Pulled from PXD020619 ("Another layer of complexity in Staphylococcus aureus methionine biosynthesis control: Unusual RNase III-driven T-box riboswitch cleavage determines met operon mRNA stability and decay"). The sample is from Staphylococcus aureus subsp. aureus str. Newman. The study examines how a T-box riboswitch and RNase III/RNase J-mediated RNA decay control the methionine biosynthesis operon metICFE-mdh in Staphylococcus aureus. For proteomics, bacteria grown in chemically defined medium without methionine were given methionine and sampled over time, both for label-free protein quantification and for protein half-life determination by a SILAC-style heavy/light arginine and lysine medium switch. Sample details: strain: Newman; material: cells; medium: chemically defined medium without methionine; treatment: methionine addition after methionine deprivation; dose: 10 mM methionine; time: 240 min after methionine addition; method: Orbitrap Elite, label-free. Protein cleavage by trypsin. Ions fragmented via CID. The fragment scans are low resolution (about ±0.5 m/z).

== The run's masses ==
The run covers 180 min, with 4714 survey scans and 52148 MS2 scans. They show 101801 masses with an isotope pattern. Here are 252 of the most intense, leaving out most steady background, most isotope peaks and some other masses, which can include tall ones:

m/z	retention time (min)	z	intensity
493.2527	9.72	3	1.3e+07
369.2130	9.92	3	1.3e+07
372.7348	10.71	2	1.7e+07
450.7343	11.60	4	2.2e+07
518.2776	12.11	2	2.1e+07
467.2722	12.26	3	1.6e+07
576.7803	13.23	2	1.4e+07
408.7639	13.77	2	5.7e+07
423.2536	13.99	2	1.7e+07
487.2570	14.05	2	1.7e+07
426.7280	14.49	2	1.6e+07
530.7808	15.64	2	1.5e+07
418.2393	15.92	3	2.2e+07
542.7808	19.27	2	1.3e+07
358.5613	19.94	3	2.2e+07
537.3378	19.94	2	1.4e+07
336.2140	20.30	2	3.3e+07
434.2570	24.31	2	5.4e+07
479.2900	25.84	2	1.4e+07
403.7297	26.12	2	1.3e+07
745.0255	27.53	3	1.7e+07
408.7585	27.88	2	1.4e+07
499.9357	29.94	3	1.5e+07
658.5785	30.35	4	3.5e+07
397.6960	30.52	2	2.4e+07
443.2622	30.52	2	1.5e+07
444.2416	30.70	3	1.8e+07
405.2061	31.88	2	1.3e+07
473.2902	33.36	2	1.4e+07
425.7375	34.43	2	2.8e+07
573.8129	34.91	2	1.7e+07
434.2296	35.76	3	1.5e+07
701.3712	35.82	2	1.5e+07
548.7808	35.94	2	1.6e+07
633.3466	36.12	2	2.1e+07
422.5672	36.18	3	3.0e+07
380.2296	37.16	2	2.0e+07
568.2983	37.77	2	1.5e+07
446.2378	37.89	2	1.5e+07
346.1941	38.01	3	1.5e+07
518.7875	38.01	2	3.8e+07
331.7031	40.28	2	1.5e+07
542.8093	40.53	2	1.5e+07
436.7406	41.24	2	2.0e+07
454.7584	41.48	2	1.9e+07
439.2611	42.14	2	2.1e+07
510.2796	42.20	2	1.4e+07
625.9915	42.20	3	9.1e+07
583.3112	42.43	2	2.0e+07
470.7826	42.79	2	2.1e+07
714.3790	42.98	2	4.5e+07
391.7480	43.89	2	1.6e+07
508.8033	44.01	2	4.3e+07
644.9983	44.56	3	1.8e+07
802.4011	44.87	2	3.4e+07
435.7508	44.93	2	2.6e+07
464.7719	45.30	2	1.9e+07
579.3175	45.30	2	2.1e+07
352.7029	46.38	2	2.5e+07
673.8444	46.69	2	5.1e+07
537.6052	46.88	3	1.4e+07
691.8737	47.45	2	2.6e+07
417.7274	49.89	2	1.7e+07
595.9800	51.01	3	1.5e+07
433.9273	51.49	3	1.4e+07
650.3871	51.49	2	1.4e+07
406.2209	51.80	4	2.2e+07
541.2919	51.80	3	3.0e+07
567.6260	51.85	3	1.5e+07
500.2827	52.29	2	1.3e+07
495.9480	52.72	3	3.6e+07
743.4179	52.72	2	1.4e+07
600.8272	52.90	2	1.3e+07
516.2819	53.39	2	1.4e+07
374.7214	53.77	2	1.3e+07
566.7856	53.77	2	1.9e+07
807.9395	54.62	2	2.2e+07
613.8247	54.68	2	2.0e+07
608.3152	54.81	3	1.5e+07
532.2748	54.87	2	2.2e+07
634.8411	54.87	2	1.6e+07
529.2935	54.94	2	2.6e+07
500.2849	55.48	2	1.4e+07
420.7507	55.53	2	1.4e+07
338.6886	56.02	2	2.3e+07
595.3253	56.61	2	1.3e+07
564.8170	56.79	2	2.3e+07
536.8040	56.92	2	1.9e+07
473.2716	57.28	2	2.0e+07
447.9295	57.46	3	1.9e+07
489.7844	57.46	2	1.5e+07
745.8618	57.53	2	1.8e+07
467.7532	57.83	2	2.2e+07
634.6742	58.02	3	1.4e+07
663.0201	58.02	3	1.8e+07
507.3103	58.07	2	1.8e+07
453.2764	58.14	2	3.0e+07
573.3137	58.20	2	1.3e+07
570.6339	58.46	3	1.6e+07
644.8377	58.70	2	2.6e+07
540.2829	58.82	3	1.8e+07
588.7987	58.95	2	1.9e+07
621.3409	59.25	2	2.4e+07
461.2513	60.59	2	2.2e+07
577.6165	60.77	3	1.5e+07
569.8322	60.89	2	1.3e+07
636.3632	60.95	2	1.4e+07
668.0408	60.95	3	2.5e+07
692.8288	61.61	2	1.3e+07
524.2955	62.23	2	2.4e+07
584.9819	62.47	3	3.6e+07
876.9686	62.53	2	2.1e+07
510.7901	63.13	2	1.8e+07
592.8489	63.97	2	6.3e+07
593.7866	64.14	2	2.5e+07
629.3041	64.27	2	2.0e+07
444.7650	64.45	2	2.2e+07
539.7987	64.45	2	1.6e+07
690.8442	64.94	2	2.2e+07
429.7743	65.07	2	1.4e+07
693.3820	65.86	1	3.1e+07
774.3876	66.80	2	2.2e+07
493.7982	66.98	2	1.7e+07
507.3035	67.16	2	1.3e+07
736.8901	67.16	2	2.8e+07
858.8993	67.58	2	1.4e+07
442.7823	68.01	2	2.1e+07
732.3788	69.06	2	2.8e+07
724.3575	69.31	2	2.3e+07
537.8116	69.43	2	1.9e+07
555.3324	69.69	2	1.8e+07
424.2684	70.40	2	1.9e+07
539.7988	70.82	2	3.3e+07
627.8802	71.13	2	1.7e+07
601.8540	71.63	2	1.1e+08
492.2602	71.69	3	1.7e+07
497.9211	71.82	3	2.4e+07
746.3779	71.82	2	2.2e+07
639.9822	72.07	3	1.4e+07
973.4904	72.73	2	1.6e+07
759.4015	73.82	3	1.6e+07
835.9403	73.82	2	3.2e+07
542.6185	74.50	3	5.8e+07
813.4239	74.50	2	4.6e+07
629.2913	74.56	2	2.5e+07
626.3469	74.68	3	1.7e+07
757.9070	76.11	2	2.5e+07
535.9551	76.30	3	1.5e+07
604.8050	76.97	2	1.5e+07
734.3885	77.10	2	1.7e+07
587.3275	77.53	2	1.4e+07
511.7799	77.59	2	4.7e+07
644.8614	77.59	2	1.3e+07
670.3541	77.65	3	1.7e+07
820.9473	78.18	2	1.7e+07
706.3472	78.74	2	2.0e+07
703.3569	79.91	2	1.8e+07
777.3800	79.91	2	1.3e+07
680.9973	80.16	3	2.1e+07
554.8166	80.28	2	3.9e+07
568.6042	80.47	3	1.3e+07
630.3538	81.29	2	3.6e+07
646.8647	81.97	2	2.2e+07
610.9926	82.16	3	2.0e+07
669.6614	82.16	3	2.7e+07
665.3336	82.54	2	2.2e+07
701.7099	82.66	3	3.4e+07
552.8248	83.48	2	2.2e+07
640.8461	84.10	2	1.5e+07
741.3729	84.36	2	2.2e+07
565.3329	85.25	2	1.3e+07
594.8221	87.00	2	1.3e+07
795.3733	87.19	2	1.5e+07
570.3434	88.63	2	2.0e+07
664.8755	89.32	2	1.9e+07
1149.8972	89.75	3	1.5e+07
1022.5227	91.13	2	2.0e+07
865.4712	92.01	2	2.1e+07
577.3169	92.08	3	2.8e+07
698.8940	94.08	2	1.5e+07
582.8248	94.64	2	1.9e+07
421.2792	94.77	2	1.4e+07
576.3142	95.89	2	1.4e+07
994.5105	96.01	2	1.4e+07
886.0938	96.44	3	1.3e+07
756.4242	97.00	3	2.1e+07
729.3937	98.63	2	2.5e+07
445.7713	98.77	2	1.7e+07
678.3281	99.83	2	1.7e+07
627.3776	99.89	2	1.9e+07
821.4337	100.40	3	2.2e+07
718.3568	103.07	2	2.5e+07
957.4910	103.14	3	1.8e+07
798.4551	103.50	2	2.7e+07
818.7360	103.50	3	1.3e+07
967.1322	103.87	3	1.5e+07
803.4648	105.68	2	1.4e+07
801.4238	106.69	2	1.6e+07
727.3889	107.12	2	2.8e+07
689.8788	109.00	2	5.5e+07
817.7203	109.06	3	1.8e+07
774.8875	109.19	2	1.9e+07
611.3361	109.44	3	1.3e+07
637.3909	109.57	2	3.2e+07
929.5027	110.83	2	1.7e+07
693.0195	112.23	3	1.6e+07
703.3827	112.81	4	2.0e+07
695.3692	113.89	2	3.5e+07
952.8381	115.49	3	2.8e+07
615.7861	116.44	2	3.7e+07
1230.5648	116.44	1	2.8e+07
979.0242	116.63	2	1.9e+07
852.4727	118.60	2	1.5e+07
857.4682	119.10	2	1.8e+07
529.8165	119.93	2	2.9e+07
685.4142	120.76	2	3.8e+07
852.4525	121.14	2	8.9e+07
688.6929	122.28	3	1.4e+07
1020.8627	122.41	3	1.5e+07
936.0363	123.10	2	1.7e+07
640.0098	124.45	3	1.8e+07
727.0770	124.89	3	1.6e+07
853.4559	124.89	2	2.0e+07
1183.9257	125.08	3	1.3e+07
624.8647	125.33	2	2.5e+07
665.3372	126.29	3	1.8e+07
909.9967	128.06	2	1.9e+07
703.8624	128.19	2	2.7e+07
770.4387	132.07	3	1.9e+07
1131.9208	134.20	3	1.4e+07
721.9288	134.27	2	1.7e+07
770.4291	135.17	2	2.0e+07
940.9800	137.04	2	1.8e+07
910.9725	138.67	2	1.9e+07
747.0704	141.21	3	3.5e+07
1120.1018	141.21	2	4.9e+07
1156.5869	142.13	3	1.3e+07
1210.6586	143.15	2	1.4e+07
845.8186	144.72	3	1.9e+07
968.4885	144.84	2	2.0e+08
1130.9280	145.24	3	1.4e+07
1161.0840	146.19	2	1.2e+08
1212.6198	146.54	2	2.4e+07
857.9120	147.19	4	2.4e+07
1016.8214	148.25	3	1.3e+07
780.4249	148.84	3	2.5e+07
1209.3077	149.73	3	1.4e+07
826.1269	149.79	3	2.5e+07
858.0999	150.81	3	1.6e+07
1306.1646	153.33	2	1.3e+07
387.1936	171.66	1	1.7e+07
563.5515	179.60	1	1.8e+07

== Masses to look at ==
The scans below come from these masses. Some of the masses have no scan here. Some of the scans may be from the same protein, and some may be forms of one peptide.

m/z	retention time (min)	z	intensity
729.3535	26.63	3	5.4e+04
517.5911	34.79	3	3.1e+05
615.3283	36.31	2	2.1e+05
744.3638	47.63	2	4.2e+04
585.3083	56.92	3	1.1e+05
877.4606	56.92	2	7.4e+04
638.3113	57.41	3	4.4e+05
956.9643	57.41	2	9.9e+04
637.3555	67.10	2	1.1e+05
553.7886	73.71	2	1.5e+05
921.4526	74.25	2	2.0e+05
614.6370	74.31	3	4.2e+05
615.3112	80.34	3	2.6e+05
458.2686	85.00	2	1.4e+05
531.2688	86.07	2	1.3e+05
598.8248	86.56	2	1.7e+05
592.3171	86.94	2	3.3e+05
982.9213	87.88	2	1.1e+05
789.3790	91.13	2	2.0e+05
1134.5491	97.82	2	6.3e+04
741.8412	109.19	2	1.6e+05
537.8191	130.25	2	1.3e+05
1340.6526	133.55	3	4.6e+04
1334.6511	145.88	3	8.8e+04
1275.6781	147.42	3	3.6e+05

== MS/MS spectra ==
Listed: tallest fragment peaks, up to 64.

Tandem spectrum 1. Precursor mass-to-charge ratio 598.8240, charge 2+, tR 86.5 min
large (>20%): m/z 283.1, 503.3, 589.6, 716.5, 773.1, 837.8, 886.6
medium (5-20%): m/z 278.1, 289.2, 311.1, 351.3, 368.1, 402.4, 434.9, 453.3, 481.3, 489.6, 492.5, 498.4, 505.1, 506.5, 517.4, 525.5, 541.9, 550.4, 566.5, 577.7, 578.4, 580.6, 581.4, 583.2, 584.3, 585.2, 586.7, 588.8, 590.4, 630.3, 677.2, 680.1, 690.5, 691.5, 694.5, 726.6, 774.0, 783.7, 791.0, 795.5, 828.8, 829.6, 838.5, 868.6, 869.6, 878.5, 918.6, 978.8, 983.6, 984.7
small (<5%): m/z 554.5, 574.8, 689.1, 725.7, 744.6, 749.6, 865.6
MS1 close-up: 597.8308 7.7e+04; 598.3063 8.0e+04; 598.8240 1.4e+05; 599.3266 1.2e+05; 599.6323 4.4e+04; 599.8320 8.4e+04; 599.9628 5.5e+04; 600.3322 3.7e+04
Proposed peptide: YFGLNVTINR
Confidence in the match: 99%
Protein: N-acetyltransferase family protein (NWMN_2596, A0A0H3KAT2)
Peaks accounted for: 886.6 is y8+; 589.6 is precursor-H2O++; 716.5 is y6+; 503.3 is y4+; 283.1 is a2+; 368.1 is b3+; 795.5 is b7+; 453.3 is a4+; 311.1 is b2+; 578.4 is b5-NH3+; 694.5 is b6+; 829.6 is y7+; 517.4 is y9++; 402.4 is y3+; 481.3 is b4+; 289.2 is y2+; 869.6 is y8-NH3+; 868.6 is y8-H2O+

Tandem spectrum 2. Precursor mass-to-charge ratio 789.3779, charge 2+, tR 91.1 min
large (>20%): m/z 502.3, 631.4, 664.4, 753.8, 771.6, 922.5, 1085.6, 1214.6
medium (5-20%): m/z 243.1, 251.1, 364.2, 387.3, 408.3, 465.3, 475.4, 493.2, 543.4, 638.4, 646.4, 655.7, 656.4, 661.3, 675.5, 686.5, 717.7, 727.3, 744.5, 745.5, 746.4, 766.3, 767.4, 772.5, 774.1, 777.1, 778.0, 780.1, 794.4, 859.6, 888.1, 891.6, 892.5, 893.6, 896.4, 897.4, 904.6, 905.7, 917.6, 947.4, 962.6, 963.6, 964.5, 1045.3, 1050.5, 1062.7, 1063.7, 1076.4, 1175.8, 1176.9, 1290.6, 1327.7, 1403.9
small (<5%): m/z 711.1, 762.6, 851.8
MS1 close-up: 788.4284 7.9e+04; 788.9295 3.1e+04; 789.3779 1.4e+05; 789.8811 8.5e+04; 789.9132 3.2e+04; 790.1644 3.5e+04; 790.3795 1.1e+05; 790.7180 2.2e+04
Proposed peptide: SYLEYQYEDVLR
Confidence in the match: 99%
Protein: Penicillin-binding protein 3 (pbpC, A0A0H3KGQ6)
Peaks accounted for: 1085.6 is y8+; 922.5 is y7+; 1214.6 is y9+; 664.4 is y10++; 631.4 is y5+; 502.3 is y4+; 794.4 is y6+; 493.2 is b4+; 1327.7 is y10+; 947.4 is b7+; 1076.4 is b8+; 656.4 is b5+; 766.3 is b6-H2O+; 475.4 is b4-H2O+; 387.3 is y3+; 638.4 is b5-H2O+; 251.1 is b2+; 1290.6 is b10+; 364.2 is b3+; 904.6 is y7-H2O+; 543.4 is y8++; 465.3 is a4+

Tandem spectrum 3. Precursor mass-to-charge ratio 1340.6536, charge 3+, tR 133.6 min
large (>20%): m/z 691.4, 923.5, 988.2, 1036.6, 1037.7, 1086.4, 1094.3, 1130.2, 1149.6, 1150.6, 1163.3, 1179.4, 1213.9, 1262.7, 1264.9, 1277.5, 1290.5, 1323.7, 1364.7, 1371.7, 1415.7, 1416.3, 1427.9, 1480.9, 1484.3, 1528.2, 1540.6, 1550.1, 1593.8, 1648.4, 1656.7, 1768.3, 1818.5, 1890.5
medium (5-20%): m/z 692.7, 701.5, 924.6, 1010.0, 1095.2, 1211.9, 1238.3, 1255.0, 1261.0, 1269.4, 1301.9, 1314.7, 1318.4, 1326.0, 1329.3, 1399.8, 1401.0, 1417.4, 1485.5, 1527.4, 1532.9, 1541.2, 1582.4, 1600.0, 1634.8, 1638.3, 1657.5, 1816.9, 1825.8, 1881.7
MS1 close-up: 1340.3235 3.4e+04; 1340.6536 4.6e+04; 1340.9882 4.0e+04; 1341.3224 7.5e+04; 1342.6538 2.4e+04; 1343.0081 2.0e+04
Proposed peptide: QIEDFNSNIEYNQTHPDSIFVQ(deam)HLLITMPQSFGR
Confidence in the match: 60%
Close rivals: QIEDFNSNIEYNQTHPDSIFVQHLLITMPQSFGR with an M+1 precursor (confidence 5%)
A deamidated peptide is hard to tell from a heavier isotope of the unmodified one.
Protein: N-acetyltransferase family protein (NWMN_2596, A0A0H3KAT2), if the peptide is right
Peaks accounted for (top candidate): 1094.3 is y19++; 691.4 is y6+; 1149.6 is y10+; 923.5 is y8+; 1036.6 is y9+; 1150.6 is y10+ 13C; 1768.3 is y30++; 1130.2 is y29+++; 1277.5 is y22++; 1415.7 is y24++; 1262.7 is y11+; 1037.7 is y9+ 13C; 988.2 is y17++; 1593.8 is y27++; 1825.8 is y31++; 924.6 is y8+ 13C; 1399.8 is y12+; 1401.0 is y12+ 13C; 1600.0 is b27++

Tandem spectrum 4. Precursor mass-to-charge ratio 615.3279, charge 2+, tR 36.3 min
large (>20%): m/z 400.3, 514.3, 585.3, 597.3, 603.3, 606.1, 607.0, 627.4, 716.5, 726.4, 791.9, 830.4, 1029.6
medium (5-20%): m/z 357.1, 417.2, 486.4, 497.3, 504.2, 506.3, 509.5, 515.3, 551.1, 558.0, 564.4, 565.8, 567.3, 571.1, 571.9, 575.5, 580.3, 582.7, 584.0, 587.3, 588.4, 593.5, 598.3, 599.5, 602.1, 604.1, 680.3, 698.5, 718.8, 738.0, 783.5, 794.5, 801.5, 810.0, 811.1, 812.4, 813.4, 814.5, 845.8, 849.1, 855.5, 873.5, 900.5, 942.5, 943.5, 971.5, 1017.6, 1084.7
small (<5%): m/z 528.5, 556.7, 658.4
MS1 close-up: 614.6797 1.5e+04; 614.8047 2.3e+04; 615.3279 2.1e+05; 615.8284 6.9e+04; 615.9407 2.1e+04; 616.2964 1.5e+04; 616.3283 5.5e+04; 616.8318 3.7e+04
Proposed peptide: VTSSEVLNPGAR
Confidence in the match: 99%
Protein: Penicillin-binding protein 3 (pbpC, A0A0H3KGQ6)
Peaks accounted for: 514.3 is y5+; 400.3 is y4+; 627.4 is y6+; 606.1 is precursor-H2O++; 726.4 is y7+; 830.4 is b8+; 603.3 is b6+; 1029.6 is y10+; 585.3 is b6-H2O+; 716.5 is b7+; 855.5 is y8+; 813.4 is b8-NH3+; 504.2 is b5+; 698.5 is b7-H2O+; 814.5 is b8-NH3+ 13C; 565.8 is y11++; 942.5 is y9+; 812.4 is b8-H2O+; 497.3 is y5-NH3+; 604.1 is b6+ 13C; 357.1 is b4-H2O+

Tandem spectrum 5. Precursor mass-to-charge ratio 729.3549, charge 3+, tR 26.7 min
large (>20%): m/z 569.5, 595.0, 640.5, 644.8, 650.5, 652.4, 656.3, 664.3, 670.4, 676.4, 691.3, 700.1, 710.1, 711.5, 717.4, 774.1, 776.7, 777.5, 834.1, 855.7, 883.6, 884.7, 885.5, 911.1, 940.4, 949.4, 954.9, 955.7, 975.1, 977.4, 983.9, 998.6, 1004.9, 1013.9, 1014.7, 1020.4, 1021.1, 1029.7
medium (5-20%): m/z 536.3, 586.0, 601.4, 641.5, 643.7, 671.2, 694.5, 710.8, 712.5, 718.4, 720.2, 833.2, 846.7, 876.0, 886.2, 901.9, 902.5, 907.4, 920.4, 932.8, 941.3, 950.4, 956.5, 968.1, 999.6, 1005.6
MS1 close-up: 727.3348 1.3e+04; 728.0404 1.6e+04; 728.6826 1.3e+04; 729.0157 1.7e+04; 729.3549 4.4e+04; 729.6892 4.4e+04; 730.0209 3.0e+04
Proposed peptide: GYQQYKDDSQIRNPTSASK
Confidence in the match: 99%
Protein: Acyl-CoA dehydrogenase (SAMEA4552975_02142, A0AAN1ZR67)
Peaks accounted for: 595.0 is y11++; 855.7 is y15++; 640.5 is b5+; 774.1 is y14++; 652.4 is y12++; 710.1 is y13++; 1020.4 is b18++; 641.5 is b5+ 13C

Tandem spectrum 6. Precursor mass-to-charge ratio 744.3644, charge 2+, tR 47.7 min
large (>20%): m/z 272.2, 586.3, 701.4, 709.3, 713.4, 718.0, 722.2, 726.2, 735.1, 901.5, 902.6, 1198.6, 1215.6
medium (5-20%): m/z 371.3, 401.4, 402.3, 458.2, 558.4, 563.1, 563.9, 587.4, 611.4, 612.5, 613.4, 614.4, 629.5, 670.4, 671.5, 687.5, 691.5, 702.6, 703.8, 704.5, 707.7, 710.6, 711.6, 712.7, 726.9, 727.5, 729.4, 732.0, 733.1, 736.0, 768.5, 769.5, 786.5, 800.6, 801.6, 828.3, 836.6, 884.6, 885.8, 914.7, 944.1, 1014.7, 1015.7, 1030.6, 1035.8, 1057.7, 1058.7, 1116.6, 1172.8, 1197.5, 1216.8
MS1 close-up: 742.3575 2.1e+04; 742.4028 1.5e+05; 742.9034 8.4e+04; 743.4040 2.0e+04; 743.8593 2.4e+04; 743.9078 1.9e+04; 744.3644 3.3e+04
Proposed peptide: NDENITVNESVPR with an M+1 precursor
Confidence in the match: 99%
Protein: Penicillin-binding protein 3 (pbpC, A0A0H3KGQ6)
Peaks accounted for: 735.1 is precursor-H2O++; 901.5 is y8+; 701.4 is y6+; 586.3 is b5+; 902.6 is y8+ 13C; 272.2 is y2+; 1215.6 is b11+; 1198.6 is b11-NH3+; 587.4 is y5+; 800.6 is y7+; 629.5 is y11++; 371.3 is y3+; 1014.7 is y9+; 1216.8 is b11+ 13C; 1116.6 is b10+; 458.2 is y4+; 702.6 is y6+ 13C; 786.5 is b7+; 768.5 is b7-H2O+; 558.4 is a5+; 670.4 is b6-NH3+; 801.6 is y7+ 13C; 884.6 is y8-NH3+; 1015.7 is y9+ 13C

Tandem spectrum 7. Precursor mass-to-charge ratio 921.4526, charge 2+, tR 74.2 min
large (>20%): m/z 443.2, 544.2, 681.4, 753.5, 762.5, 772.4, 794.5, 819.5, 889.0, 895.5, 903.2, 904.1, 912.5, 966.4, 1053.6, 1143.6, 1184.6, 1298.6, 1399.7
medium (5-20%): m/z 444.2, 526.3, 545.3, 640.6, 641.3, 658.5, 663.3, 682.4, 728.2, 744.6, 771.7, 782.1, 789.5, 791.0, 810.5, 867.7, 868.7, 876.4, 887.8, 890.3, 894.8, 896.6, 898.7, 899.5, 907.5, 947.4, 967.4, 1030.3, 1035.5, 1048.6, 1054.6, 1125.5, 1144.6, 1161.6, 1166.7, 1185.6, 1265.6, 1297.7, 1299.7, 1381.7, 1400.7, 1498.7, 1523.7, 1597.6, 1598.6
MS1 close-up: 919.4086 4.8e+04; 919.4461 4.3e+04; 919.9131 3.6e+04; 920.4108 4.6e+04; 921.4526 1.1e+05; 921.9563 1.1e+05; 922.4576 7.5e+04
Proposed peptide: GFNPELMSATIHTPGGGR
Confidence in the match: 99%
Protein: N-acetyltransferase family protein (NWMN_2596, A0A0H3KAT2)
Peaks accounted for: 762.5 is y15++; 681.4 is y7+; 912.5 is precursor-H2O++; 1399.7 is b13+; 443.2 is y5+; 1053.6 is y11+; 1184.6 is y12+; 895.5 is y9+; 1298.6 is b12+; 544.2 is y6+; 794.5 is y8+; 753.5 is y15-H2O++; 966.4 is y10+; 772.4 is b7-NH3+; 819.5 is y16++; 1143.6 is b11-H2O+; 1400.7 is b13+ 13C; 663.3 is y7-H2O+; 1297.7 is y13+; 810.5 is y16-H2O++; 1054.6 is y11+ 13C; 789.5 is b7+; 1299.7 is b12+ 13C; 682.4 is y7+ 13C; 1185.6 is y12+ 13C; 641.3 is b6-NH3+; 1381.7 is b13-H2O+; 1035.5 is y11-H2O+; 896.6 is y9+ 13C; 1161.6 is b11+; 658.5 is b6+; 444.2 is y5+ 13C; 1523.7 is y15+; 1048.6 is b10+; 526.3 is y6-H2O+; 947.4 is b9+; 876.4 is b8+; 967.4 is y10+ 13C

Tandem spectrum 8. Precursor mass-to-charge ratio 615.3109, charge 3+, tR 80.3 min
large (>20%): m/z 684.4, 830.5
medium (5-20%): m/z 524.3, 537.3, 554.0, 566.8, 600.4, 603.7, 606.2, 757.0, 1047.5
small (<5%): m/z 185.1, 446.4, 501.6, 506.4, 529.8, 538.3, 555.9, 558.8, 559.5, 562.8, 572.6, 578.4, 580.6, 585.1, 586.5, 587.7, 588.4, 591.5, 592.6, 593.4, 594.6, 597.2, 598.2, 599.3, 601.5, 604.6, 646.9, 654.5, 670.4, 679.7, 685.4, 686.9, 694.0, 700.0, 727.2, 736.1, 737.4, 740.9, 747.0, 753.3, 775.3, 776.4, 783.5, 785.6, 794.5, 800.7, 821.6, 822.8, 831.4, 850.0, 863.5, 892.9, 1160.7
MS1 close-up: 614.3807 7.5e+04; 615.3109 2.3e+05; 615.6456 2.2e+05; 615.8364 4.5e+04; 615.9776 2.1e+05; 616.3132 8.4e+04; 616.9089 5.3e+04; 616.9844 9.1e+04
Proposed peptide: AIFNNEDKDIFYVQK
Confidence in the match: 99%
Protein: N-acetyltransferase family protein (NWMN_2596, A0A0H3KAT2)
Peaks accounted for: 830.5 is y13++; 684.4 is y5+; 1047.5 is b9+; 554.0 is y13+++; 537.3 is y4+; 757.0 is y12++; 524.3 is b9++; 654.5 is b11++; 1160.7 is b10+; 685.4 is y5+ 13C; 785.6 is b13++; 185.1 is b2+; 736.1 is b12++; 538.3 is y4+ 13C

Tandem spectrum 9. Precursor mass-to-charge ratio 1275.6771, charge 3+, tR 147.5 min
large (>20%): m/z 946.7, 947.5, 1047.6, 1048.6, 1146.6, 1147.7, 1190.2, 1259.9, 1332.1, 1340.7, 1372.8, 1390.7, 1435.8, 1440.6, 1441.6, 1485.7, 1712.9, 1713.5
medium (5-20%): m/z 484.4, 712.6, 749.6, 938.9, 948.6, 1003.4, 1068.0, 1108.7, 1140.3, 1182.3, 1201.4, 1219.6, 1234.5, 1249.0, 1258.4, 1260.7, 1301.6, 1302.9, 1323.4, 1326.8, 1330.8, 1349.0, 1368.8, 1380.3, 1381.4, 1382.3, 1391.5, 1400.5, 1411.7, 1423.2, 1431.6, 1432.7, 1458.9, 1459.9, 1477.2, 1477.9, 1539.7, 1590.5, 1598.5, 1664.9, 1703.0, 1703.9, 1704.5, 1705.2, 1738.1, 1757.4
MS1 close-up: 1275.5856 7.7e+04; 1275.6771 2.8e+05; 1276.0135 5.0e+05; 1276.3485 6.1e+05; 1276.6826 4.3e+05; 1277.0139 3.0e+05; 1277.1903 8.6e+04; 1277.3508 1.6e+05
Proposed peptide: STNVPGSTIVATMEGTRPLLIEVQALVTPTTFNNPR
Confidence in the match: 90%
Protein: DNA repair protein RadA (radA, A0A0H3K757)
Peaks accounted for: 1712.9 is y32++; 1047.6 is y9+; 1440.6 is b28++; 946.7 is y8+; 1048.6 is y9+ 13C; 1146.6 is y10+; 1340.7 is b26++; 1147.7 is y10+ 13C; 1259.9 is y11+ or b13+; 1458.9 is y13+; 1330.8 is y12+; 1431.6 is b28-H2O++; 1219.6 is y22++; 1459.9 is y13+ 13C; 1539.7 is b30++; 1140.3 is y20++; 1703.0 is b17+

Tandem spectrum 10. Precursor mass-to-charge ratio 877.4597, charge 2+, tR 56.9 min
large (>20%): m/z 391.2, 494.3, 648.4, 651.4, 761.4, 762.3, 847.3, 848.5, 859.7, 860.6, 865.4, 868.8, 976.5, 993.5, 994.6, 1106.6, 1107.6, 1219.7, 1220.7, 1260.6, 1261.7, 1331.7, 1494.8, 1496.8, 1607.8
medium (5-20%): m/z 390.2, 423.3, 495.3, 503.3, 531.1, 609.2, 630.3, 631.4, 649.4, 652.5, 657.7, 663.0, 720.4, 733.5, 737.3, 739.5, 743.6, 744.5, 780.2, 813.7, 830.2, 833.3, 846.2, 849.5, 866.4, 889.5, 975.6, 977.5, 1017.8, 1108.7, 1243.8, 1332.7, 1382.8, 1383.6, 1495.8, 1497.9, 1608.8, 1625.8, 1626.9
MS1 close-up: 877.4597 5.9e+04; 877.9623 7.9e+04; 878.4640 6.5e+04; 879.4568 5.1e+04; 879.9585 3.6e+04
Proposed peptide: KENYLLQQQDAYIK
Confidence in the match: 99%
Protein: DNA repair protein RadA (radA, A0A0H3K757)
Peaks accounted for: 1106.6 is y9+; 1260.6 is b10+; 993.5 is y8+; 868.8 is precursor-H2O++; 1219.7 is y10+; 761.4 is b6+; 1107.6 is y9+ 13C; 494.3 is y4+; 865.4 is y7+; 976.5 is y8-NH3+; 1261.7 is b10+ 13C; 1331.7 is b11+; 1220.7 is y10+ 13C; 1496.8 is y12+; 648.4 is b5+; 1607.8 is b13+; 1494.8 is b12+; 994.6 is y8+ 13C; 631.4 is b5-NH3+; 1382.8 is y11+; 1495.8 is b12+ 13C; 1625.8 is y13+; 866.4 is y7+ 13C; 609.2 is y5+; 889.5 is b7+; 737.3 is y6+; 1332.7 is b11+ 13C; 1383.6 is y11+ 13C; 423.3 is y3+; 649.4 is b5+ 13C; 1626.9 is y13+ 13C; 1497.9 is y12+ 13C; 977.5 is y8-NH3+ 13C; 813.7 is y13++; 495.3 is y4+ 13C; 630.3 is b5-H2O+; 720.4 is y6-NH3+; 733.5 is a6+

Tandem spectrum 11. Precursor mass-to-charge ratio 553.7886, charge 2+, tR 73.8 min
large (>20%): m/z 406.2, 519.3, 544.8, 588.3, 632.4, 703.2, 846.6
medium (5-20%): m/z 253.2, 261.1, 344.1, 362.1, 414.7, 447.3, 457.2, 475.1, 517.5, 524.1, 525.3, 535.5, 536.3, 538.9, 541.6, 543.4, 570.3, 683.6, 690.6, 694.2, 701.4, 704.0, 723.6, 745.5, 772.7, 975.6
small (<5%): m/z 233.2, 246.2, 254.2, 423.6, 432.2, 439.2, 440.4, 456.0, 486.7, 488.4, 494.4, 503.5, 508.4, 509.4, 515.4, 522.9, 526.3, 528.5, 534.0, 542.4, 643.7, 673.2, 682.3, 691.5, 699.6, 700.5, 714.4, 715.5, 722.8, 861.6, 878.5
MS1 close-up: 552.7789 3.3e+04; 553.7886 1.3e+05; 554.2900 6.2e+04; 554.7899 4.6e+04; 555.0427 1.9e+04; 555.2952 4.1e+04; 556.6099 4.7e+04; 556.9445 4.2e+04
Proposed peptide: METLLLC(cam)AR
Confidence in the match: 99%
Protein: Acyl-CoA dehydrogenase (SAMEA4552975_02142, A0AAN1ZR67)
Peaks accounted for: 544.8 is precursor-H2O++; 519.3 is y4+; 846.6 is y7+; 632.4 is y5+; 406.2 is y3+; 588.3 is b5+; 745.5 is y6+; 261.1 is b2+; 701.4 is b6+; 570.3 is b5-H2O+; 457.2 is b4-H2O+; 414.7 is y7-H2O++; 683.6 is b6-H2O+; 362.1 is b3+; 975.6 is y8+; 344.1 is b3-H2O+; 447.3 is a4+; 246.2 is y2+; 233.2 is a2+

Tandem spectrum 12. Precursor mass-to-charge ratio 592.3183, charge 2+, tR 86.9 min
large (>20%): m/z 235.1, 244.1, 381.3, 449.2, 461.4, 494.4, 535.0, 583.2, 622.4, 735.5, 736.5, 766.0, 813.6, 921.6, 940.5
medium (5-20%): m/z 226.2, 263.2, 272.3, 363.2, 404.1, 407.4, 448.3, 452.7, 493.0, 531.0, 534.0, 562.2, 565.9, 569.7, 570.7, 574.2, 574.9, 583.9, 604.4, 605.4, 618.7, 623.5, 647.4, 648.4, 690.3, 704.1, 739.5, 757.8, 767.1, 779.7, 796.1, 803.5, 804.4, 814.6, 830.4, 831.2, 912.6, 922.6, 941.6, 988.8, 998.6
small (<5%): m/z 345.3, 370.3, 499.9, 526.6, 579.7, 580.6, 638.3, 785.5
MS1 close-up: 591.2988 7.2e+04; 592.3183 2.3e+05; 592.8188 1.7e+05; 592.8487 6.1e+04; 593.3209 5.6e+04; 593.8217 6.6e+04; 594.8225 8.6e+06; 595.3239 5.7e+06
Proposed peptide: DFWIQLHPK
Confidence in the match: 99%
Protein: Penicillin-binding protein 3 (pbpC, A0A0H3KGQ6)
Peaks accounted for: 735.5 is y6+; 622.4 is y5+; 461.4 is y7++; 940.5 is b7+; 449.2 is b3+; 535.0 is y8++; 921.6 is y7+; 583.2 is precursor-H2O++; 244.1 is y2+; 494.4 is y4+; 736.5 is y6+ 13C; 235.1 is a2+; 381.3 is y3+; 562.2 is b4+; 803.5 is b6+; 922.6 is y7+ 13C; 941.6 is b7+ 13C; 604.4 is y5-H2O+; 690.3 is b5+; 623.5 is y5+ 13C; 226.2 is y2-H2O+; 912.6 is a7+; 804.4 is b6+ 13C; 263.2 is b2+; 363.2 is y3-H2O+; 785.5 is b6-H2O+

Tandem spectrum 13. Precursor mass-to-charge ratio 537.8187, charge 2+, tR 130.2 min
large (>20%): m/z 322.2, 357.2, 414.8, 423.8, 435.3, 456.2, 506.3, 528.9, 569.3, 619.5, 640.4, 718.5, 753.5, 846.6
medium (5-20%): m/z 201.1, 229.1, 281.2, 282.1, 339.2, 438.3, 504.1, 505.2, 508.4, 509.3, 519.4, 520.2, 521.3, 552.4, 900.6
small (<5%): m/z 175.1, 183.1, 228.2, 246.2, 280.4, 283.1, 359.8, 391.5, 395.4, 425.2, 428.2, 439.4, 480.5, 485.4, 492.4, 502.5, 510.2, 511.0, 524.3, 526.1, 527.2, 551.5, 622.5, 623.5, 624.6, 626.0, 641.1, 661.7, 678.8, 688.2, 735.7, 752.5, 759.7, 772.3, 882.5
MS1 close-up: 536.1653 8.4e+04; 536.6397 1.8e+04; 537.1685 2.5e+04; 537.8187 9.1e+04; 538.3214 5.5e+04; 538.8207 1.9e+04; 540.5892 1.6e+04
Proposed peptide: DLQVLAIFR
Confidence in the match: 99%
Protein: Penicillin-binding protein 3 (pbpC, A0A0H3KGQ6)
Peaks accounted for: 619.5 is y5+; 718.5 is y6+; 506.3 is y4+; 569.3 is b5+; 423.8 is y7++; 456.2 is b4+; 640.4 is b6+; 435.3 is y3+; 322.2 is y2+; 846.6 is y7+; 753.5 is b7+; 357.2 is b3+; 528.9 is precursor-H2O++; 201.1 is a2+; 229.1 is b2+; 900.6 is b8+; 438.3 is b4-H2O+; 339.2 is b3-H2O+; 552.4 is b5-NH3+; 175.1 is y1+; 359.8 is y6++; 882.5 is b8-H2O+

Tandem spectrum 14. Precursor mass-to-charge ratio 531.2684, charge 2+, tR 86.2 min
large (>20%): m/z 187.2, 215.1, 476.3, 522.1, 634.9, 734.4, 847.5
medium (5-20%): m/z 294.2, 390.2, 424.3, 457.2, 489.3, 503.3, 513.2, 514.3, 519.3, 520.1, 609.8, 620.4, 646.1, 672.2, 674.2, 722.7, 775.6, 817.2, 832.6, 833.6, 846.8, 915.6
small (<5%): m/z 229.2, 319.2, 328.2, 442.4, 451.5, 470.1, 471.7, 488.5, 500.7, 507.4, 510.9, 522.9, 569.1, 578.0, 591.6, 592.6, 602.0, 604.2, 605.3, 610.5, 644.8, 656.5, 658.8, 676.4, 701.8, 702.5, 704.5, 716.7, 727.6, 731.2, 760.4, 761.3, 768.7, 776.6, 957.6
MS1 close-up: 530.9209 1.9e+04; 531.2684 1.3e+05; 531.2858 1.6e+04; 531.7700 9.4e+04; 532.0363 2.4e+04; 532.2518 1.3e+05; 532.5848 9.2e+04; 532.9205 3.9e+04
Proposed peptide: DVINYYFK
Confidence in the match: 99%
Protein: Penicillin-binding protein 3 (pbpC, A0A0H3KGQ6)
Peaks accounted for: 847.5 is y6+; 734.4 is y5+; 522.1 is precursor-H2O++; 187.2 is a2+; 215.1 is b2+; 620.4 is y4+; 424.3 is b4-H2O+ or y6++; 457.2 is y3+; 294.2 is y2+; 915.6 is b7+; 328.2 is b3+; 605.3 is b5+; 442.4 is b4+

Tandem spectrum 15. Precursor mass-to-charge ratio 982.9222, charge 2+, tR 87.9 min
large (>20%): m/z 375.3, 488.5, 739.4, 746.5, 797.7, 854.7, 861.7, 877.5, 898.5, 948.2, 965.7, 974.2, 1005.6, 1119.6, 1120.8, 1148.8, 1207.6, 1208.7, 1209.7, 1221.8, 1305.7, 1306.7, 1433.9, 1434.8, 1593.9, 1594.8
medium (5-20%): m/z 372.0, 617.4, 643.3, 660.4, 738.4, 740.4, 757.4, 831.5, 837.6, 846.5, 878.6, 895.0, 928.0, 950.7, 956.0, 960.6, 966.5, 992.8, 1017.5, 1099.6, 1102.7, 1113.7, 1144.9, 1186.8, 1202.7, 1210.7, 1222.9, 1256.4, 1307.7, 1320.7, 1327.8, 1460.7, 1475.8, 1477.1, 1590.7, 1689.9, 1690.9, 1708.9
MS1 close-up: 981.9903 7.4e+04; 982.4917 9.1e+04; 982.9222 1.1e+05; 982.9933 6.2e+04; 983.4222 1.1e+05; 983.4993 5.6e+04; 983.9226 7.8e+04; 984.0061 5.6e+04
Proposed peptide: C(cam)PNC(cam)GAWNQMEEIVEK
Confidence in the match: 99%
Protein: DNA repair protein RadA (radA, A0A0H3K757)
Peaks accounted for: 1119.6 is y9+; 1305.7 is y10+; 974.2 is precursor-H2O++; 1306.7 is y10+ 13C; 1433.9 is y12+; 1120.8 is y9+ 13C; 1593.9 is y13+; 1434.8 is y12+ 13C; 854.7 is y14++; 797.7 is y13++; 1005.6 is y8+; 375.3 is y3+; 877.5 is y7+; 746.5 is y6+; 488.5 is y4+; 1594.8 is y13+ 13C; 660.4 is b6+; 846.5 is b7+; 1689.9 is b14+ or y14-H2O+; 643.3 is b6-NH3+; 617.4 is y5+; 960.6 is b8+; 878.6 is y7+ 13C; 1590.7 is b13+

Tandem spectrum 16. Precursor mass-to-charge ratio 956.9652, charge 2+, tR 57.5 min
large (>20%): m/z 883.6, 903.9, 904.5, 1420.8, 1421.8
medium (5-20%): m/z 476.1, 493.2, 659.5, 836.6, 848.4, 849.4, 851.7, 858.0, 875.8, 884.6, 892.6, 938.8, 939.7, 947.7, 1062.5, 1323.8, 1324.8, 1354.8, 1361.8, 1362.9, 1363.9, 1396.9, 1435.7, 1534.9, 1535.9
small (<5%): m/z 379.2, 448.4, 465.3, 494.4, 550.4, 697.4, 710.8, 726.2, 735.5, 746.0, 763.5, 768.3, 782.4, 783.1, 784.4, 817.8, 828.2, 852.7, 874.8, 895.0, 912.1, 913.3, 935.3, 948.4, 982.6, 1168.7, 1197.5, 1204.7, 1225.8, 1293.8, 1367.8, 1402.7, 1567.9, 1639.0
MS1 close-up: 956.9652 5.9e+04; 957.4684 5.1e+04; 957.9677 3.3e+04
Proposed peptide: AGLHNPPMEDAAYTNIAK
Confidence in the match: 99%
Protein: Acyl-CoA dehydrogenase (SAMEA4552975_02142, A0AAN1ZR67)
Peaks accounted for: 1420.8 is y13+; 1421.8 is y13+ 13C; 836.6 is y15++; 493.2 is b5+; 1534.9 is y14+; 659.5 is a7+; 947.7 is b9+; 851.7 is y8+; 1323.8 is y12+; 1535.9 is y14+ 13C; 1062.5 is b10+; 1324.8 is y12+ 13C; 465.3 is a5+; 379.2 is b4+; 763.5 is y7-NH3+; 494.4 is b5+ 13C; 1204.7 is b12+; 852.7 is y8+ 13C; 1402.7 is y13-H2O+; 1367.8 is b13+

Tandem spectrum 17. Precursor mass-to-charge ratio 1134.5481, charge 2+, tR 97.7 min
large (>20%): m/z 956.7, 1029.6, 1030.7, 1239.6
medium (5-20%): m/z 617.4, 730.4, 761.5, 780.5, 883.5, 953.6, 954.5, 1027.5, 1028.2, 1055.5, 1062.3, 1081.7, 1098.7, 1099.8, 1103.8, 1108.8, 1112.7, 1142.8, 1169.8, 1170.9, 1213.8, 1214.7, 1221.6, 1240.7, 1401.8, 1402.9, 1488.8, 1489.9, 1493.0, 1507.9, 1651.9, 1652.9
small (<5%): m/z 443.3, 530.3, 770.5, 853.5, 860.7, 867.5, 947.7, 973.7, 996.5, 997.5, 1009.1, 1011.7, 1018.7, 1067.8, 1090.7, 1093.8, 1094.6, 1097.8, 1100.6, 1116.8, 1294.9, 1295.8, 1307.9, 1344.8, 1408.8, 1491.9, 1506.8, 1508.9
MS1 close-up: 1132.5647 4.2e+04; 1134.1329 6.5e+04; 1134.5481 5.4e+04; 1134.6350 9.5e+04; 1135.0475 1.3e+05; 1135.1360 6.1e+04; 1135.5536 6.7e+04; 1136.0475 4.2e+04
Proposed peptide: LAGDPYYSGMALPSDISSPAQK
Confidence in the match: 99%
Protein: Penicillin-binding protein 3 (pbpC, A0A0H3KGQ6)
Peaks accounted for: 1029.6 is y10+; 1239.6 is b12+; 956.7 is y18++; 1030.7 is y10+ 13C; 1489.9 is y15+ 13C; 1488.8 is y15+; 1240.7 is b12+ 13C; 1401.8 is y14+; 1055.5 is b10+; 1027.5 is a10+; 1213.8 is y12+; 1214.7 is y12+ 13C; 1651.9 is y16+ or b16+; 1142.8 is y11+; 1221.6 is b12-H2O+; 780.5 is b7+; 730.4 is y7+; 1402.9 is y14+ 13C; 443.3 is y4+; 1011.7 is y10-H2O+; 867.5 is b8+; 1344.8 is y13+; 530.3 is y5+

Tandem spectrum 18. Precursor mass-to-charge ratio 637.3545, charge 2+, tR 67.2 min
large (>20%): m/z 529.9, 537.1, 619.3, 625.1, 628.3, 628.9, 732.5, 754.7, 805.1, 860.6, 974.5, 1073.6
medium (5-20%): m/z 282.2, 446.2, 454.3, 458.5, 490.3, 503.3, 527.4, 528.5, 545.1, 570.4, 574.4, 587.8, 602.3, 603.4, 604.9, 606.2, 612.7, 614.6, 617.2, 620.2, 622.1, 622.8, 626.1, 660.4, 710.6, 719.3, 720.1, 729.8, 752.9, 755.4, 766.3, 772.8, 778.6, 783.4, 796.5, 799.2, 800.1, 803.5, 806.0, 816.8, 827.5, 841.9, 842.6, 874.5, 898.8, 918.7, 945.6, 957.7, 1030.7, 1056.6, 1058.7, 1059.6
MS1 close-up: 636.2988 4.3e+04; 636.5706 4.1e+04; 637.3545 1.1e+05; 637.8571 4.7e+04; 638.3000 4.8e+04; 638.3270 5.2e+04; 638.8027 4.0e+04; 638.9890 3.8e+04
Proposed peptide: VTVNGAEIELTK
Confidence in the match: 99%
Protein: Response regulator ArlR (arlR, P0C000)
Peaks accounted for: 628.3 is precursor-H2O++; 974.5 is y9+; 860.6 is y8+; 1073.6 is y10+; 732.5 is y6+; 803.5 is y7+; 603.4 is y5+; 490.3 is y4+; 1056.6 is y10-NH3+; 454.3 is b5-NH3+; 282.2 is b3-H2O+

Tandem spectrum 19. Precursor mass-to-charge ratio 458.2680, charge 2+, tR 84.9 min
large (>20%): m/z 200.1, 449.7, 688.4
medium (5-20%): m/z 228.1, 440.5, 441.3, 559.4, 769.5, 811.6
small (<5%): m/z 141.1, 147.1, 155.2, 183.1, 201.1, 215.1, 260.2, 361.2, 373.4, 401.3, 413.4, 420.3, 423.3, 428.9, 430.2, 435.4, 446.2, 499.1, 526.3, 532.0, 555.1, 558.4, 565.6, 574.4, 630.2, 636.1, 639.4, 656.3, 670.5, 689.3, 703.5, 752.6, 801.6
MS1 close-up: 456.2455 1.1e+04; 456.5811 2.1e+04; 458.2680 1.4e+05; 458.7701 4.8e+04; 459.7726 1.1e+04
Proposed peptide: NIEWLIK
Confidence in the match: 99%
Protein: Acyl-CoA dehydrogenase (SAMEA4552975_02142, A0AAN1ZR67)
Peaks accounted for: 688.4 is y5+; 200.1 is a2+; 228.1 is b2+; 559.4 is y4+; 769.5 is b6+; 670.5 is y5-H2O+; 801.6 is y6+; 401.3 is y6++; 656.3 is b5+; 689.3 is y5+ 13C; 373.4 is y3+; 147.1 is y1+; 260.2 is y2+

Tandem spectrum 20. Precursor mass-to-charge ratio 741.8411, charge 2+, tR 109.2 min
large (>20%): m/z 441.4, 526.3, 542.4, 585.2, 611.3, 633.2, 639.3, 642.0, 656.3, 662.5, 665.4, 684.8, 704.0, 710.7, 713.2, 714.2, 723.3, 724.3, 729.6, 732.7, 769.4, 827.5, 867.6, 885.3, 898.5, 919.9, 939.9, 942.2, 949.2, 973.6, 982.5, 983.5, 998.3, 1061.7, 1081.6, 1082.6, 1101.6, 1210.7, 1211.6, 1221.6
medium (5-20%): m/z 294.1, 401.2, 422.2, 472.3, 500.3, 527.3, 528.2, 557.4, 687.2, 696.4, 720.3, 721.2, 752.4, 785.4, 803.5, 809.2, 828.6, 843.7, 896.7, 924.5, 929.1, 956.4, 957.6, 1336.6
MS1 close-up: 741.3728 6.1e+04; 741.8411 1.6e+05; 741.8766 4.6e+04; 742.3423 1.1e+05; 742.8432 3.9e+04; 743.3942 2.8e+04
Proposed peptide: GGFC(cam)YELNTFFK
Confidence in the match: 99%
Protein: N-acetyltransferase family protein (NWMN_2596, A0A0H3KAT2)
Peaks accounted for: 1061.7 is y8+; 898.5 is y7+; 732.7 is precursor-H2O++; 656.3 is y5+; 769.4 is y6+; 611.3 is y9++; 714.2 is b6+; 713.2 is y11++; 684.8 is y10++; 1221.6 is y9+; 542.4 is y4+; 585.2 is b5+; 639.3 is y5-NH3+; 827.5 is b7+; 441.4 is y3+; 422.2 is b4+; 1336.6 is b11+; 752.4 is y6-NH3+; 294.1 is y2+

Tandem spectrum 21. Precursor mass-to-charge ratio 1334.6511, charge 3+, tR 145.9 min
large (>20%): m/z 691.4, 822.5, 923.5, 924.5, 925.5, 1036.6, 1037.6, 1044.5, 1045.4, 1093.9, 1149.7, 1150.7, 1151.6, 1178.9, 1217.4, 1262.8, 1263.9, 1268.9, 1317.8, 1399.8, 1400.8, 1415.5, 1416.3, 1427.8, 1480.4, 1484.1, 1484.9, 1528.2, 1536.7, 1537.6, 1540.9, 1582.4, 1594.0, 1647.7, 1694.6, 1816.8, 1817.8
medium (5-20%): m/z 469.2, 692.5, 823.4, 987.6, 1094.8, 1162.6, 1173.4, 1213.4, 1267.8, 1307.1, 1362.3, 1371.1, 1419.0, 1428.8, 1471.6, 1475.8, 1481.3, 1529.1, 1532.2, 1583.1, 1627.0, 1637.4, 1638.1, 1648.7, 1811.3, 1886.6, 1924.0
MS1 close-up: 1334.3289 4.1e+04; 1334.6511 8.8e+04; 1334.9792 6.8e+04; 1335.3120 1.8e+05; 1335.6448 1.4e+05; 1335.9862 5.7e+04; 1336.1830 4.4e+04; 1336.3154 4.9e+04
Proposed peptide: (pyro)-QIEDFNSNIEYNQTHPDSIFVQHLLITMPQSFGR
Confidence in the match: 90%
Protein: N-acetyltransferase family protein (NWMN_2596, A0A0H3KAT2)
Peaks accounted for: 1093.9 is y19++; 923.5 is y8+; 1415.5 is y24++; 1484.1 is b25++; 1149.7 is y10+; 1036.6 is y9+; 1150.7 is y10+ 13C; 691.4 is y6+; 1816.8 is b15+; 1037.6 is y9+ 13C; 1044.5 is b9+; 1262.8 is y11+; 924.5 is y8+ 13C; 1263.9 is y11+ 13C; 1400.8 is y12+ 13C; 1178.9 is y30+++; 1399.8 is y12+; 822.5 is y7+; 1045.4 is b9+ 13C; 1217.4 is y31+++; 1817.8 is b15+ 13C; 1536.7 is y26++; 1371.1 is b23++; 1162.6 is y20++; 1627.0 is y14+; 692.5 is y6+ 13C; 1173.4 is b10+; 469.2 is b4+; 1267.8 is y22-H2O++; 987.6 is y17++

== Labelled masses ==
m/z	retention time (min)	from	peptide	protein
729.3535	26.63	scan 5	GYQQYKDDSQIRNPTSASK	Acyl-CoA dehydrogenase (A0AAN1ZR67)
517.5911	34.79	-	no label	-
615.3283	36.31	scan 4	VTSSEVLNPGAR	pbpC
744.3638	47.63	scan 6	NDENITVNESVPR with an M+1 precursor	pbpC
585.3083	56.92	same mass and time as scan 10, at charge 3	KENYLLQQQDAYIK	radA
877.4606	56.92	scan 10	KENYLLQQQDAYIK	radA
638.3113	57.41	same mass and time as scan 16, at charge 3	AGLHNPPMEDAAYTNIAK	Acyl-CoA dehydrogenase (A0AAN1ZR67)
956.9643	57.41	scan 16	AGLHNPPMEDAAYTNIAK	Acyl-CoA dehydrogenase (A0AAN1ZR67)
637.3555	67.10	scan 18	VTVNGAEIELTK	arlR
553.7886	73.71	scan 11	METLLLC(cam)AR	Acyl-CoA dehydrogenase (A0AAN1ZR67)
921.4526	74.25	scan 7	GFNPELMSATIHTPGGGR	N-acetyltransferase family protein (A0A0H3KAT2)
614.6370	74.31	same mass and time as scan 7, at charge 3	GFNPELMSATIHTPGGGR	N-acetyltransferase family protein (A0A0H3KAT2)
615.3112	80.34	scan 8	AIFNNEDKDIFYVQK	N-acetyltransferase family protein (A0A0H3KAT2)
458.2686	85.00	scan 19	NIEWLIK	Acyl-CoA dehydrogenase (A0AAN1ZR67)
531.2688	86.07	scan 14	DVINYYFK	pbpC
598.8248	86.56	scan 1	YFGLNVTINR	N-acetyltransferase family protein (A0A0H3KAT2)
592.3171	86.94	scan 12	DFWIQLHPK	pbpC
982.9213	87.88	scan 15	C(cam)PNC(cam)GAWNQMEEIVEK	radA
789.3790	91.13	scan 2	SYLEYQYEDVLR	pbpC
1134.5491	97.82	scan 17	LAGDPYYSGMALPSDISSPAQK	pbpC
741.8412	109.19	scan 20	GGFC(cam)YELNTFFK	N-acetyltransferase family protein (A0A0H3KAT2)
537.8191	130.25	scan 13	DLQVLAIFR	pbpC
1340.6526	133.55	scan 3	QIEDFNSNIEYNQTHPDSIFVQ(deam)HLLITMPQSFGR (uncertain)	N-acetyltransferase family protein (A0A0H3KAT2), if the peptide is right
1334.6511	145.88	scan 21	(pyro)-QIEDFNSNIEYNQTHPDSIFVQHLLITMPQSFGR	N-acetyltransferase family protein (A0A0H3KAT2)
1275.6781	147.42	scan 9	STNVPGSTIVATMEGTRPLLIEVQALVTPTTFNNPR	radA

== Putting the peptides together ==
- Scans 1, 7, 8, 20 and 21: 5 peptides of N-acetyltransferase family protein (NWMN_2596, A0A0H3KAT2). These scans cover residues 66-77, 84-101, 153-167, 185-218 and 251-260 of its 264 residues. Scan 3 may belong here too.
- Scans 2, 4, 6, 12, 13, 14 and 17: 7 peptides of Penicillin-binding protein 3 (pbpC, A0A0H3KGQ6). These scans cover residues 57-69, 127-135, 178-186, 274-285, 301-312, 460-481 and 671-678 of its 691 residues.
- Scans 5, 11, 16 and 19: 4 peptides of Acyl-CoA dehydrogenase (SAMEA4552975_02142, A0AAN1ZR67). These scans cover residues 76-82, 318-326, 335-353 and 391-408 of its 414 residues.
- Scans 9, 10 and 15: 3 peptides of DNA repair protein RadA (radA, A0A0H3K757). These scans cover residues 24-39, 285-320 and 341-354 of its 454 residues.